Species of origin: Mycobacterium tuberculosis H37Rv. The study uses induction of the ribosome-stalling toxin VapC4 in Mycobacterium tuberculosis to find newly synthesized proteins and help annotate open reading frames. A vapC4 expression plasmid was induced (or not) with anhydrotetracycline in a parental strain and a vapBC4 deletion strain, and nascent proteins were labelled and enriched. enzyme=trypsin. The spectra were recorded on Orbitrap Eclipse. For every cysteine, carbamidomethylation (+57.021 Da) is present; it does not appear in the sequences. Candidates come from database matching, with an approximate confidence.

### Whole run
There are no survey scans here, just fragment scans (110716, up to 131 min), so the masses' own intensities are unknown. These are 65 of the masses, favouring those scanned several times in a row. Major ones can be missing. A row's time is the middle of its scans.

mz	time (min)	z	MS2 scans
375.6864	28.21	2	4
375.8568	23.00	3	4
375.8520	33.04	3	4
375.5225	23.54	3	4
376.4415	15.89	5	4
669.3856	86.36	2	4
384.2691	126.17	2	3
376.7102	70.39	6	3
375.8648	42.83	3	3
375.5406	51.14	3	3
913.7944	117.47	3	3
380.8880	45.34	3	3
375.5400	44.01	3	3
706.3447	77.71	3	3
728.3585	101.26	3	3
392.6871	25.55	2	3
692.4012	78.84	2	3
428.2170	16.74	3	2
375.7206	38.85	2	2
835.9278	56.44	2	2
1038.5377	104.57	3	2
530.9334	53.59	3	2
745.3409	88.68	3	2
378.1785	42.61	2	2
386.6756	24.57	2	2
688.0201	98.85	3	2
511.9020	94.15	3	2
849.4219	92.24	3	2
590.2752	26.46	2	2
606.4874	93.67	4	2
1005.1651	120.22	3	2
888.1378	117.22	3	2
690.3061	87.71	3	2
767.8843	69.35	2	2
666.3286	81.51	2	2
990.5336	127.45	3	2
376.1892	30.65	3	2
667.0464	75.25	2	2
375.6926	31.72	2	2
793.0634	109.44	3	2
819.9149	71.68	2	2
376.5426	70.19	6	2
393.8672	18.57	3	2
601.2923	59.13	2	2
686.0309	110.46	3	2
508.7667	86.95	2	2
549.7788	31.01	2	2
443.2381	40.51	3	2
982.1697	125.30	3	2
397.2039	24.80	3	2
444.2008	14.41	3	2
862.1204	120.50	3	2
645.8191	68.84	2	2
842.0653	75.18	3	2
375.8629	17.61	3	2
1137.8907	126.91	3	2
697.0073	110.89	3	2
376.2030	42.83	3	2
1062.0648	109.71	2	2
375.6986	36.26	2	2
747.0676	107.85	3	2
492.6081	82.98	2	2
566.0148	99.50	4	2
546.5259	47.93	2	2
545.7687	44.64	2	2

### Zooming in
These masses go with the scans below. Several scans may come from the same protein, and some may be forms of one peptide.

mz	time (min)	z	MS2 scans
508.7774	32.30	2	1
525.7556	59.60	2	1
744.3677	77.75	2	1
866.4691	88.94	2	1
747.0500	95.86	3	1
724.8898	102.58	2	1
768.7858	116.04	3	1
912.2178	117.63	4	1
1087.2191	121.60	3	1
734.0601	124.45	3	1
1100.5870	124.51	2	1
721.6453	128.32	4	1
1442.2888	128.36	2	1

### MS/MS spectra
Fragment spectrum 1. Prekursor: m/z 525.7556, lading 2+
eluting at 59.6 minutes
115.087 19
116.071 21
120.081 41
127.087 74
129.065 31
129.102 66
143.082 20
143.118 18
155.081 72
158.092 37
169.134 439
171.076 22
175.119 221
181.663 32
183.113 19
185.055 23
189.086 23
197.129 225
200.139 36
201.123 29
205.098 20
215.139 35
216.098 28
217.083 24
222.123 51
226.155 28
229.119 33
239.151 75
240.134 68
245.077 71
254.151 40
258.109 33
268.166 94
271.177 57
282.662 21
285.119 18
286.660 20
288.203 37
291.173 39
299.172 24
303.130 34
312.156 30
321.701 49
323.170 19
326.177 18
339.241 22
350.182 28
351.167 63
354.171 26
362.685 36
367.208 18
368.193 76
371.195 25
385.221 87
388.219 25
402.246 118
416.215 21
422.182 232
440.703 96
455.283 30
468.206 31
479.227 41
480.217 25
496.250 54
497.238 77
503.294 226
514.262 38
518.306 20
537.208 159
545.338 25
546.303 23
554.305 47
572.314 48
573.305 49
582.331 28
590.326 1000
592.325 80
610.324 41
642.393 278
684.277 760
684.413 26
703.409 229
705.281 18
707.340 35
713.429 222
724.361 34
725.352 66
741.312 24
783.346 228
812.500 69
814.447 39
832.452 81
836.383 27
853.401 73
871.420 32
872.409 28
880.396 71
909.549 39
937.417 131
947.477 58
Fragment annotation:
m/z 175.119: y1 +R
m/z 422.182: y3 +SC
m/z 537.208: y4 +D
m/z 684.277: y5 +F
m/z 783.346: y6 +V
m/z 880.396: y7 +P
m/z 440.703: y7²⁺
m/z 937.417: y8 +G
m/z 268.166: b3 +LGP
m/z 158.092: y1-NH3
m/z 143.118: a2
m/z 254.151: int GPV
m/z 120.081: immonium F
Peptide call: LGPVFDSCR, very strong
Another precursor seems to contribute: QKQELDEISTNIR, charge 3, m/z 525.28; its peaks: y2 288.203, b3 385.221, y3 402.246, y4 503.294, b4 514.262, y5 590.326, y6 703.409, y7 832.452, b7 871.420, y8 947.477

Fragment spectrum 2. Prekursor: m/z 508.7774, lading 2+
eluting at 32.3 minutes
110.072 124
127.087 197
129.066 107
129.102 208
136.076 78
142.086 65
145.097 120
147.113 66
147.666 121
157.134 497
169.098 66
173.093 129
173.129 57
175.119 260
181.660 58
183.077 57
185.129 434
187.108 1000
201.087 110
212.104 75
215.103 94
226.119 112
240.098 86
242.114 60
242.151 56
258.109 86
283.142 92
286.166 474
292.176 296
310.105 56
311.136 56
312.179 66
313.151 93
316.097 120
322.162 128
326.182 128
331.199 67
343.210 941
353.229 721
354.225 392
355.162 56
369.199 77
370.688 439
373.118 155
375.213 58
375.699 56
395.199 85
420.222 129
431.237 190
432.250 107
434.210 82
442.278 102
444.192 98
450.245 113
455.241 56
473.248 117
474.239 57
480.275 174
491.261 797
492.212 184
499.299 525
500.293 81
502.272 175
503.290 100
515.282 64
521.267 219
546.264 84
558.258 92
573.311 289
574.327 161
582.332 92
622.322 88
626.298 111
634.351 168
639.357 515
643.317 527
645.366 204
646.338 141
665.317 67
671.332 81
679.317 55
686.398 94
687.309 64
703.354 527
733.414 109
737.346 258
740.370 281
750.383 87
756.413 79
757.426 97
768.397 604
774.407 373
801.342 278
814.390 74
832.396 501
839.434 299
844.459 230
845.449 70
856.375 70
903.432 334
Fragment annotation:
m/z 175.119: y1 +R
m/z 431.237: y4 +QAG
m/z 502.272: y5 +A
m/z 573.311: y6 +A
m/z 686.398: y7 +L
m/z 757.426: y8 +A
m/z 844.459: y9 +S
m/z 173.093: b2 +TA
m/z 515.282: b6
m/z 242.114: b3-H2O
m/z 313.151: b4-H2O
m/z 768.397: b9-NH3
m/z 145.097: a2
Peptide call: TASALAAQAGR, strong
Another precursor seems to contribute: IAEGM[+15.9949]GVPAR, charge 2, m/z 508.76; its peaks: b2 185.129, y3 343.210, y4 442.278, y5 499.299, y6 646.338, y7 703.354, y8 832.396, y9 903.432

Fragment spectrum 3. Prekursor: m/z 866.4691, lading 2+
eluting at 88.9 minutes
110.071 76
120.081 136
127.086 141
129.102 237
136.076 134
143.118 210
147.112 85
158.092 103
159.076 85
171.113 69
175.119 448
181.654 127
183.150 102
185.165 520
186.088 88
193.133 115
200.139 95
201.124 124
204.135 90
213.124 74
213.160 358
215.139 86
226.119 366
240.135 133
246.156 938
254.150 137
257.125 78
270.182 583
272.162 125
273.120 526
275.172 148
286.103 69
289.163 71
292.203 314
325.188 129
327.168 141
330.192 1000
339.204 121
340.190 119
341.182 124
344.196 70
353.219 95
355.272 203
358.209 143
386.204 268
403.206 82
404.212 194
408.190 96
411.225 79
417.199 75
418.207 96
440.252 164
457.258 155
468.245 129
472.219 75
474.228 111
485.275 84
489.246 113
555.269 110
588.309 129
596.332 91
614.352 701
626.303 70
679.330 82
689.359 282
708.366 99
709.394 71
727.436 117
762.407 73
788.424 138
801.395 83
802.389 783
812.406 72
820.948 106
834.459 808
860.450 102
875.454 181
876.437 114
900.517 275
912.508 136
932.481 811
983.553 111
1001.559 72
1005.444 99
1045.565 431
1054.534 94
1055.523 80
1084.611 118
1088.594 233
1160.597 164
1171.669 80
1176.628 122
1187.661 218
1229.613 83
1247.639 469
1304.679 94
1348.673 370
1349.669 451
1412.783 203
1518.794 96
Fragment annotation:
m/z 147.112: y1 +K
m/z 204.135: y2 +G
m/z 275.172: y3 +A
m/z 404.212: y4 +E
m/z 614.352: y6 +PL
m/z 727.436: y7 +L
m/z 912.508: y9 +GQ
m/z 983.553: y10 +A
m/z 159.076: b2 +TG
m/z 273.120: b3 +N
m/z 386.204: b4 +L
m/z 485.275: b5 +V
m/z 129.102: y1-H2O
m/z 468.245: b5-NH3
m/z 358.209: a4
m/z 136.076: immonium Y
Peptide call: TGNLVYTAGQLPLEAGK, very strong
Another precursor seems to contribute: LVGITSDIGSVTVAGDAR, charge 2, m/z 865.97; its peaks: y1 175.119, b2 213.160, y2 246.156, b3 270.182, y4 418.207, y5 489.246, y6 588.309, y7 689.359, y8 788.424, y9 875.454, y10 932.481, y11 1045.565, y12 1160.597, y14 1348.673

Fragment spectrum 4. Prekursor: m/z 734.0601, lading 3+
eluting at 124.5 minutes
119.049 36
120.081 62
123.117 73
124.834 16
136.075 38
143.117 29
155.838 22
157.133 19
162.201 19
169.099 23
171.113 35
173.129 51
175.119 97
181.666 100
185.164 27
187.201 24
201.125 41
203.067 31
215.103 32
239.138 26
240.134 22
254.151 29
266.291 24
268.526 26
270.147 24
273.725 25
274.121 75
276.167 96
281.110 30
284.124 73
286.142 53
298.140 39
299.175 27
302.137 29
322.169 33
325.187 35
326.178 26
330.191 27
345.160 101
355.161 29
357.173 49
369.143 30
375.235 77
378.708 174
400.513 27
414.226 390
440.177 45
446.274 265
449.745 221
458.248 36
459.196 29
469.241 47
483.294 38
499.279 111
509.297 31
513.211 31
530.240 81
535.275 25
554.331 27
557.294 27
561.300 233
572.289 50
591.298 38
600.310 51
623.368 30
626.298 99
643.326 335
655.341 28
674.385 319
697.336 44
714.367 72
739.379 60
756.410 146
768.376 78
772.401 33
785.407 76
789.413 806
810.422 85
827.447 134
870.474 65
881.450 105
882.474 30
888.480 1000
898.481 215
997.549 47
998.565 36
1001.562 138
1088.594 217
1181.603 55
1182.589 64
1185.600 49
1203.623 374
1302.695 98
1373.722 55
Fragment annotation:
m/z 175.119: y1 +R
m/z 276.167: y2 +T
m/z 375.235: y3 +V
m/z 446.274: y4 +A
m/z 561.300: y5 +D
m/z 674.385: y6 +L
m/z 789.413: y7 +D
m/z 888.480: y8 +V
m/z 1001.562: y9 +L
m/z 1088.594: y10 +S
m/z 1203.623: y11 +D
m/z 1302.695: y12 +V
m/z 1373.722: y13 +A
m/z 274.121: b2 +IC
m/z 345.160: b3 +A
m/z 458.248: b4 +L
m/z 572.289: b5 +N
m/z 643.326: b6 +A
m/z 756.410: b7 +L
m/z 827.447: b8 +A
m/z 898.481: b9 +A
m/z 997.549: b10 +V
m/z 870.474: y8-H2O
m/z 714.367: y14-NH3²⁺
m/z 626.298: b6-NH3
m/z 739.379: b7-NH3
m/z 810.422: b8-NH3
m/z 881.450: b9-NH3
m/z 1181.603: b12-H2O
m/z 1182.589: b12-NH3
m/z 143.117: int AV-CO
m/z 171.113: int AV
m/z 173.129: int SL-CO
m/z 201.125: int SL
m/z 203.067: int DS
m/z 215.103: int VD
m/z 284.124: int VDS-H2O
m/z 286.142: int AVD
m/z 299.175: int ALN
m/z 302.137: int VDS
Peptide call: ICALNALAAVDSLVDLDAVTR, very strong

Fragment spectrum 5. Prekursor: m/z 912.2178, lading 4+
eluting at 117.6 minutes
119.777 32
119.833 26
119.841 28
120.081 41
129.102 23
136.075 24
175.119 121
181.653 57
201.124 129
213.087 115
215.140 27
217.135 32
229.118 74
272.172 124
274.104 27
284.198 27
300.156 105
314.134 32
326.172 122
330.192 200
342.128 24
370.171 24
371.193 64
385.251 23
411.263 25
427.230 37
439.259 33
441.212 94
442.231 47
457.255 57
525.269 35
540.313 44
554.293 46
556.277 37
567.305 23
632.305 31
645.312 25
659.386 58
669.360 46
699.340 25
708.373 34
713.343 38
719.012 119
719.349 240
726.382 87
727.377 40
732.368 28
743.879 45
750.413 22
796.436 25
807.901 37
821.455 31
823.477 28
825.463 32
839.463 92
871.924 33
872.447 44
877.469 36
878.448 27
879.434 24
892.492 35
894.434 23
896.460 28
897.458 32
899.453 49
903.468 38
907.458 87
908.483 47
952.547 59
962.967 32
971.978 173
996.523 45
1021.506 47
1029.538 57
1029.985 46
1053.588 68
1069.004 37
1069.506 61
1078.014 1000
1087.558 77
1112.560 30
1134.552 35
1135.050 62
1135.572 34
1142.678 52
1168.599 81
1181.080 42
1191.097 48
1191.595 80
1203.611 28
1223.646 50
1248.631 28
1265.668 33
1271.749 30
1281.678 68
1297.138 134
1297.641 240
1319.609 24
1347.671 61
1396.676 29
Fragment annotation:
m/z 175.119: y1 +R
m/z 1112.560: y9
m/z 743.879: y12²⁺ +W[+3.9949]LA
m/z 807.901: y13²⁺ +Q
m/z 871.924: y14²⁺ +Q
m/z 907.458: y15²⁺ +A
m/z 971.978: y16²⁺ +E
m/z 1078.014: y18²⁺ +PD
m/z 719.012: y18³⁺
m/z 1134.552: y19²⁺ +I
m/z 1191.097: y20²⁺ +L
m/z 1248.631: y21²⁺ +D
m/z 1297.138: y22²⁺ +P
m/z 1347.671: y23²⁺ +T
m/z 229.118: b2 +DL
m/z 300.156: b3 +A
m/z 371.193: b4 +A
m/z 442.231: b5 +A
m/z 556.277: b7 +GG
m/z 669.360: b8 +L
m/z 726.382: b9 +G
m/z 839.463: b10 +L
m/z 952.547: b11 +I
m/z 1053.588: b12 +T
m/z 1265.668: b14 +PD
m/z 962.967: y16-H2O²⁺
m/z 1069.004: y18-H2O²⁺
m/z 1069.506: y18-NH3²⁺
m/z 708.373: b9-H2O
m/z 821.455: b10-H2O
m/z 201.124: a2
m/z 213.087: int PD
m/z 215.140: int IT
m/z 284.198: int LGL
m/z 314.134: int TPD
m/z 326.172: int PDL
m/z 342.128: int PDE
m/z 439.259: int PDLI
m/z 719.349: y18³⁺ M+1
m/z 1135.050: y19²⁺ M+1
m/z 1191.595: y20²⁺ M+1
m/z 1297.641: y22²⁺ M+1
Peptide call: DLAAAGGLGLITPDLIPDEAQQW[+3.9949]LAASEEHRLDR, moderate

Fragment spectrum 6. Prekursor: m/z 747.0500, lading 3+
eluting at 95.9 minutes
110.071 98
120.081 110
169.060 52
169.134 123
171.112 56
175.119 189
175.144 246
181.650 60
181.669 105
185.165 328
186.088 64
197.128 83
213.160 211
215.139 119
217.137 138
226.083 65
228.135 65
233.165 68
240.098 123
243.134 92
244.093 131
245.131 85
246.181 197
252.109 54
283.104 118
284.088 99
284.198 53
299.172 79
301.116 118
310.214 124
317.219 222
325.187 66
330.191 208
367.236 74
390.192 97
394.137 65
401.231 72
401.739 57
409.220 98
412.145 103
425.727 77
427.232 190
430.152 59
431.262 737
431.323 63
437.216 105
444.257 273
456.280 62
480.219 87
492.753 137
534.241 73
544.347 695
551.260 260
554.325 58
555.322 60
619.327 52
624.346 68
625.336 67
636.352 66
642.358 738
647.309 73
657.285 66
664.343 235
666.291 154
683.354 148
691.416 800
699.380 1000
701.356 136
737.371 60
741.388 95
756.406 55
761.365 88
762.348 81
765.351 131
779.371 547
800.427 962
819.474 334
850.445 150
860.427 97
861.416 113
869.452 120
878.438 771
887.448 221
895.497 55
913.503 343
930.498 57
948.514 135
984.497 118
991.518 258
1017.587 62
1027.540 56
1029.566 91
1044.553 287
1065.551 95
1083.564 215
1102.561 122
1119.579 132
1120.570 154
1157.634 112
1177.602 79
Fragment annotation: -
Peptide call: unidentified
Some peaks fit a peptide that may have been co-isolated: IVATATSGADPVIMLTGPTPATR, charge 3, m/z 747.40; its peaks: y1 175.119, b2 213.160, b3 284.198, y4 444.257, b5 456.280, y6 642.358, y7 699.380, y8 800.427, b10 887.448, b11 984.497, y10 1044.553, b12 1083.564, y11 1157.634

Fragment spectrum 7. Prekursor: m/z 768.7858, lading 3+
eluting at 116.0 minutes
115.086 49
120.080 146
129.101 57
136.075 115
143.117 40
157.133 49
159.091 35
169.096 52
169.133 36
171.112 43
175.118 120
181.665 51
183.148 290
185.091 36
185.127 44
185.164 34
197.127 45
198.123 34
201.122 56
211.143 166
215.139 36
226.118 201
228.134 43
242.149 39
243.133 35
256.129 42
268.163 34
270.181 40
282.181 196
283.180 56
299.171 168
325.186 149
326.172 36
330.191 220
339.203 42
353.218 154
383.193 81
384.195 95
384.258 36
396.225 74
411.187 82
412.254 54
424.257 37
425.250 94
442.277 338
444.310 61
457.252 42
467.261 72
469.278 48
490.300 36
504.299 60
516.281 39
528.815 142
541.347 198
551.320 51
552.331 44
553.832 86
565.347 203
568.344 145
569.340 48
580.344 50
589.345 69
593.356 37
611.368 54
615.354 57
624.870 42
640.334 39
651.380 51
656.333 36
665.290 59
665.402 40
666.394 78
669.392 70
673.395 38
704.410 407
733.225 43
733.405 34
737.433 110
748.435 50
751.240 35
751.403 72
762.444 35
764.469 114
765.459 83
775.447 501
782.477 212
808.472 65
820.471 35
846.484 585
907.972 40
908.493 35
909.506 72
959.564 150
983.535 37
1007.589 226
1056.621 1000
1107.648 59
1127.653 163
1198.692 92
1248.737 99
Fragment annotation:
m/z 175.118: y1 +R
m/z 442.277: y4 +PAV
m/z 541.347: y5 +V
m/z 704.410: y6 +Y
m/z 775.447: y7 +A
m/z 846.484: y8 +A
m/z 959.564: y9 +L
m/z 1056.621: y10 +P
m/z 528.815: y10²⁺
m/z 1127.653: y11 +A
m/z 1198.692: y12 +A
m/z 171.112: b2 +LG
m/z 299.171: b3 +Q
m/z 412.254: b4 +L
m/z 469.278: b5 +G
m/z 568.344: b6 +V
m/z 669.392: b7 +T
m/z 782.477: b8 +L
m/z 1007.589: b10 +PQ
m/z 1248.737: b13 +VAA
m/z 425.250: y4-NH3
m/z 551.320: b6-NH3
m/z 651.380: b7-H2O
m/z 764.469: b8-H2O
m/z 765.459: b8-NH3
m/z 143.117: a2
m/z 384.258: a4
m/z 157.133: int LA-CO
m/z 169.096: int AP
m/z 169.133: int VP-CO
m/z 183.148: int LP-CO
m/z 185.127: int LA
m/z 197.127: int VP
m/z 198.123: int PQ-CO
m/z 201.122: int VT
m/z 211.143: int LP
m/z 215.139: int TL
m/z 226.118: int PQ
m/z 228.134: int QV
m/z 242.149: int QL
m/z 270.181: int LGV
m/z 282.181: int APL
m/z 325.186: int PQV
m/z 339.203: int LPQ
m/z 353.218: int AAPL
m/z 396.225: int PQVA
m/z 467.261: int PQVAA
m/z 516.281: int PLAAY
m/z 615.354: int PLAAYV
m/z 136.075: immonium Y
Peptide call: LGQLGVTLPQVAAPLAAYVPAVR, very strong

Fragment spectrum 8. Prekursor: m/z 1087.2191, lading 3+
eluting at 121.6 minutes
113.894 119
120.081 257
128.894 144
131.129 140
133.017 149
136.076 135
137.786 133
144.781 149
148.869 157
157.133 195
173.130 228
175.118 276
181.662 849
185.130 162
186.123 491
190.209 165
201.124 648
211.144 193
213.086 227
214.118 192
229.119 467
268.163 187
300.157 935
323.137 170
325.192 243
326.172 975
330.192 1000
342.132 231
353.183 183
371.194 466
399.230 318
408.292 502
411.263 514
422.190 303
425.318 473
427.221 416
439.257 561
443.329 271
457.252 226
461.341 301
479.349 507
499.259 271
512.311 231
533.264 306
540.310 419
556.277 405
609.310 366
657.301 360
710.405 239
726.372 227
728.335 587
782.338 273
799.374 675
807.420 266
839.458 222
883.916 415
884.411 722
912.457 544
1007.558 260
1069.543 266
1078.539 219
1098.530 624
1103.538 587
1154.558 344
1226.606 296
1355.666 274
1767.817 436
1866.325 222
Fragment annotation:
m/z 175.118: y1 +R
m/z 657.301: y5
m/z 728.335: y6 +A
m/z 799.374: y7 +A
m/z 912.457: y8 +L
m/z 1098.530: y9 +W
m/z 1226.606: y10 +Q
m/z 1767.817: y15
m/z 884.411: y15²⁺
m/z 1103.538: y19²⁺
m/z 229.119: b2 +DL
m/z 300.157: b3 +A
m/z 371.194: b4 +A
m/z 499.259: b6 +AG
m/z 556.277: b7 +G
m/z 726.372: b9 +LG
m/z 839.458: b10 +L
m/z 782.338: y7-NH3
m/z 353.183: b4-H2O
m/z 201.124: a2
m/z 214.118: int AAA
m/z 326.172: int PDL
m/z 342.132: int PDE
m/z 427.221: int ITPD
m/z 439.257: int PDLI
Peptide call: DLAAAGGLGLITPDLIPDEAQ[+0.9840]QWLAASEEHR selected as M+1, moderate / DLAAAGGLGLITPDLIPDEAQQ[+0.9840]WLAASEEHR selected as M+1, very weak

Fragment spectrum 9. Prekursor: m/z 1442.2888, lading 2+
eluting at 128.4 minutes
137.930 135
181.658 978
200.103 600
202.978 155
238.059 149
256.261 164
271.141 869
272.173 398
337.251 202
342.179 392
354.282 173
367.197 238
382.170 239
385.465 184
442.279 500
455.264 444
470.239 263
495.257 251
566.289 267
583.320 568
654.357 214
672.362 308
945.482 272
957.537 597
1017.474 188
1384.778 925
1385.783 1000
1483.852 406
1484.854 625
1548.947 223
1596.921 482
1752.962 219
Fragment annotation:
m/z 272.173: y2 +PR
m/z 442.279: y4 +GL
m/z 672.362: y6 +TE
m/z 957.537: y9 +TAL
m/z 1384.778: y14
m/z 1483.852: y15 +V
m/z 1596.921: y16 +I
m/z 200.103: b2 +AQ
m/z 271.141: b3 +A
m/z 342.179: b4 +A
m/z 470.239: b5 +Q
m/z 583.320: b6 +I
m/z 654.357: b7 +A
m/z 945.482: b9 +QY
m/z 566.289: b6-NH3
m/z 1385.783: y14 M+1
m/z 1484.854: y15 M+1
Peptide call: AQAAQIAQYADGVIVGSALVTALTEGLPR, very strong

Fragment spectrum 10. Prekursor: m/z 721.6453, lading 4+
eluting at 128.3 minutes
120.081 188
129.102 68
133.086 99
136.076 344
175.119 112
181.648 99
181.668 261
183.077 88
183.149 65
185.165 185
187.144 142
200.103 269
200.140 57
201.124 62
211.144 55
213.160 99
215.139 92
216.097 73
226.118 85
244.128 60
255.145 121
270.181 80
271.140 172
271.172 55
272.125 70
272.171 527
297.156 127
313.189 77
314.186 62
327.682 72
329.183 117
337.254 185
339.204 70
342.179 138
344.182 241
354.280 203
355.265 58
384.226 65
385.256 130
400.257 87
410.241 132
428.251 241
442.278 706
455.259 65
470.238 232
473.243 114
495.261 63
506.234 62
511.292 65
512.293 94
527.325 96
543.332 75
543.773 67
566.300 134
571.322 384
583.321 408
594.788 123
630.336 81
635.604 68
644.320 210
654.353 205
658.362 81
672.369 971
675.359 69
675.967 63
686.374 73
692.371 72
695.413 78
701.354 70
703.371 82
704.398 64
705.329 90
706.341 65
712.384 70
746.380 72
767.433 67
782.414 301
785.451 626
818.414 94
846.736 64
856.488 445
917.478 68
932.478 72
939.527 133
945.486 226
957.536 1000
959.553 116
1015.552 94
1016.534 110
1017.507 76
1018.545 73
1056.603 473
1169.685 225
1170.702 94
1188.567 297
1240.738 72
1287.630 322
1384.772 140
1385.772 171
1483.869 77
The same neutral mass as scan 9, in a different charge state and at about the same time. The peaks in common include scan 9's b7, b9, y2, y4, y6, y9, y14 and y15.
Fragment annotation:
m/z 175.119: y1 +R
m/z 272.171: y2 +P
m/z 385.256: y3 +L
m/z 442.278: y4 +G
m/z 571.322: y5 +E
m/z 672.369: y6 +T
m/z 785.451: y7 +L
m/z 856.488: y8 +A
m/z 957.536: y9 +T
m/z 1056.603: y10 +V
m/z 1169.685: y11 +L
m/z 1240.738: y12 +A
m/z 1384.772: y14 +GS
m/z 1483.869: y15 +V
m/z 200.103: b2 +AQ
m/z 271.140: b3 +A
m/z 342.179: b4 +A
m/z 470.238: b5 +Q
m/z 583.321: b6 +I
m/z 654.353: b7 +A
m/z 782.414: b8 +Q
m/z 945.486: b9 +Y
m/z 1188.567: b12 +ADG
m/z 1287.630: b13 +V
m/z 255.145: y2-NH3
m/z 327.682: y6-H2O²⁺
m/z 767.433: y7-H2O
m/z 384.226: y7-H2O²⁺
m/z 939.527: y9-H2O
m/z 183.077: b2-NH3
m/z 566.300: b6-NH3
m/z 183.149: int LP-CO
m/z 185.165: int VI-CO
m/z 187.144: int LT-CO
m/z 201.124: int VT
m/z 211.144: int LP
m/z 213.160: int VI
m/z 215.139: int LT
m/z 216.097: int GSA
m/z 226.118: int VGS-H2O
m/z 244.128: int VGS
m/z 270.181: int GVI
m/z 272.125: int DGV
m/z 313.189: int AQI
m/z 329.183: int GSAL
m/z 344.182: int LTE
m/z 136.076: immonium Y
m/z 1385.772: y14 M+1
Peptide call: AQAAQIAQYADGVIVGSALVTALTEGLPR, very strong

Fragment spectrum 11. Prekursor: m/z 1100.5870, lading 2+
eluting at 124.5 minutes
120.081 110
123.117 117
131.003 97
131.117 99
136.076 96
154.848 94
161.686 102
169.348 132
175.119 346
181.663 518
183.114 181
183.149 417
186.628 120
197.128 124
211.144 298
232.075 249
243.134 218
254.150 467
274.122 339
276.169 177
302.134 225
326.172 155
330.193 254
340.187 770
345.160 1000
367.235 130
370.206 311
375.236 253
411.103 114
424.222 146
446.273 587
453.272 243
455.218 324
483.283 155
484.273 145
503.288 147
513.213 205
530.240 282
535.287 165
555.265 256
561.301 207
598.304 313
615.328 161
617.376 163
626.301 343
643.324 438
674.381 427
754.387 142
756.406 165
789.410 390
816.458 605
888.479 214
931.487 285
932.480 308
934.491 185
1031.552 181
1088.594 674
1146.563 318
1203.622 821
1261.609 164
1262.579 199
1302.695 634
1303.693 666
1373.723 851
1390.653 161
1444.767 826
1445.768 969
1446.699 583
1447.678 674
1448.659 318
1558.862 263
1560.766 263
Same neutral mass as scan 4, at another charge and at about the same time. The peaks in common include that scan's y5, y6, y7, y8, y10, y11, y12 and y13.
Fragment annotation:
m/z 175.119: y1 +R
m/z 276.169: y2 +T
m/z 375.236: y3 +V
m/z 446.273: y4 +A
m/z 561.301: y5 +D
m/z 674.381: y6 +L
m/z 789.410: y7 +D
m/z 888.479: y8 +V
m/z 1088.594: y10 +SL
m/z 1203.622: y11 +D
m/z 1302.695: y12 +V
m/z 1373.723: y13 +A
m/z 1444.767: y14 +A
m/z 274.122: b2 +IC
m/z 345.160: b3 +A
m/z 643.324: b6 +LNA
m/z 756.406: b7 +L
m/z 555.265: b5-NH3
m/z 626.301: b6-NH3
m/z 615.328: a6
m/z 302.134: int VDS
m/z 370.206: int ALNA
m/z 1303.693: y12 M+1
m/z 1445.768: y14 M+1
Peptide call: ICALNALAAVDSLVDLDAVTR, very strong

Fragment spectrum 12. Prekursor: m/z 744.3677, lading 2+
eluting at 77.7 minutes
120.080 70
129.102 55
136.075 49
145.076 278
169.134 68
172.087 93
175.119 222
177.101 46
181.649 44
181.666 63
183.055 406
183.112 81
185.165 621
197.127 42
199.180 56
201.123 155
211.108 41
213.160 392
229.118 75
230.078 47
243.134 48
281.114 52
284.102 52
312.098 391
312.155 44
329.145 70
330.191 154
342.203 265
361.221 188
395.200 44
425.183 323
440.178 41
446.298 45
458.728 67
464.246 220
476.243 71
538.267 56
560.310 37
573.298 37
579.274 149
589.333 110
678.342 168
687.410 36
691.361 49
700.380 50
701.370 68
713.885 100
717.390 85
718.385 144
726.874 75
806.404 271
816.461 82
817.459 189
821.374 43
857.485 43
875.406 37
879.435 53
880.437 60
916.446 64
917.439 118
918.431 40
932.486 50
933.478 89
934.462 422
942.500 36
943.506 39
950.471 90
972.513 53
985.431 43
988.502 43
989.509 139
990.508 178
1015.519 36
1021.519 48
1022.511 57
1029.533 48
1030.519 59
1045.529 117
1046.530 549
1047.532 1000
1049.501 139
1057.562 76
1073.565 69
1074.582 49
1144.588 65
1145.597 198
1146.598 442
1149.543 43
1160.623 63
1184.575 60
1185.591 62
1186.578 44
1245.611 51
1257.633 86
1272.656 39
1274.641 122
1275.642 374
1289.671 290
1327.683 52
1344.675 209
Fragment annotation:
m/z 175.119: y1 +R
m/z 560.310: y6
m/z 691.361: y7 +M
m/z 879.435: y9 +ST
m/z 950.471: y10 +A
m/z 1021.519: y11 +A
m/z 1184.575: y12 +Y
m/z 538.267: b5
m/z 177.101: a2
m/z 120.080: immonium F
m/z 136.075: immonium Y
Peptide call: GFVYAASTMGVTGAR, strong

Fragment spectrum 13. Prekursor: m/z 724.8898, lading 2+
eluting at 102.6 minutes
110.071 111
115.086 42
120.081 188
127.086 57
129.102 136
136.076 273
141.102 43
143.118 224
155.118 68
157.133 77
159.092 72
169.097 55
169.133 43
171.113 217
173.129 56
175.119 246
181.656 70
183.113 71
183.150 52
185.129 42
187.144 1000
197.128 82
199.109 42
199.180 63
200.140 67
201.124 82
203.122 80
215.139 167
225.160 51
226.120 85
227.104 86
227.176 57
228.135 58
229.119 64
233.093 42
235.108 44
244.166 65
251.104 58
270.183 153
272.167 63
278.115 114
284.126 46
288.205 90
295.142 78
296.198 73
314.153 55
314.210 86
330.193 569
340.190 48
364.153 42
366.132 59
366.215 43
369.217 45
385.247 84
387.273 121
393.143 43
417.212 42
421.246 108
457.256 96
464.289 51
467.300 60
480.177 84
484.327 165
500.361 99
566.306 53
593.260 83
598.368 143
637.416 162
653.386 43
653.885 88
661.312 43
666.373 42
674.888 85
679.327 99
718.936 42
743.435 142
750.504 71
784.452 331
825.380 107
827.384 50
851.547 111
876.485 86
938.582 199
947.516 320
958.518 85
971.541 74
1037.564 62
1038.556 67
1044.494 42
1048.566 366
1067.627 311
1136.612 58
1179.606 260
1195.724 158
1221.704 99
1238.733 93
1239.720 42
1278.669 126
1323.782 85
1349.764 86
Fragment annotation:
m/z 175.119: y1 +R
m/z 288.205: y2 +L
m/z 387.273: y3 +V
m/z 484.327: y4 +P
m/z 598.368: y5 +N
m/z 784.452: y6 +W
m/z 947.516: y7 +Y
m/z 1048.566: y8 +T
m/z 1179.606: y9 +M
m/z 1278.669: y10 +V
m/z 171.113: b2 +AV
m/z 270.183: b3 +V
m/z 467.300: y4-NH3
m/z 1044.494: b9-H2O
m/z 143.118: a2
m/z 136.076: immonium Y
m/z 159.092: immonium W
Peptide call: AVVMTYWNPVLR, very strong

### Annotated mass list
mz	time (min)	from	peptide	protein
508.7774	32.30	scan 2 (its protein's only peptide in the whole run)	TASALAAQAGR	pks6 (rests on one peptide)
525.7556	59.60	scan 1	LGPVFDSCR	trpA
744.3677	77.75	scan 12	GFVYAASTMGVTGAR	trpA
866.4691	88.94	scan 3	TGNLVYTAGQLPLEAGK	Conserved protein (I6YGW9)
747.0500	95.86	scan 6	unknown	-
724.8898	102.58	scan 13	AVVMTYWNPVLR	trpA
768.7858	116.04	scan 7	LGQLGVTLPQVAAPLAAYVPAVR	Conserved protein (I6YGW9)
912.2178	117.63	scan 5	DLAAAGGLGLITPDLIPDEAQQW[+3.9949]LAASEEHRLDR (uncertain)	trpA, if the peptide is right
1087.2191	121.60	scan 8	DLAAAGGLGLITPDLIPDEAQ[+0.9840]QWLAASEEHR selected as M+1 (uncertain)	trpA
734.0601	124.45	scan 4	ICALNALAAVDSLVDLDAVTR	Conserved protein (I6YGW9)
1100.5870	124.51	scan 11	ICALNALAAVDSLVDLDAVTR	Conserved protein (I6YGW9)
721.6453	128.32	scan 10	AQAAQIAQYADGVIVGSALVTALTEGLPR	trpA
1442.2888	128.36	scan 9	AQAAQIAQYADGVIVGSALVTALTEGLPR	trpA

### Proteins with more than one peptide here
- Scans 1, 8, 9, 10, 12 and 13: 5 peptides of Tryptophan synthase alpha chain (trpA, P9WFY1). These scans cover residues 12-20, 103-114, 123-153, 178-192 and 224-252 of its 270 residues. Scan 5 may belong here too.
- Scans 3, 4, 7 and 11: 3 peptides of Conserved protein (Rv3678c, I6YGW9). These scans cover residues 7-46 and 68-88 of its 151 residues.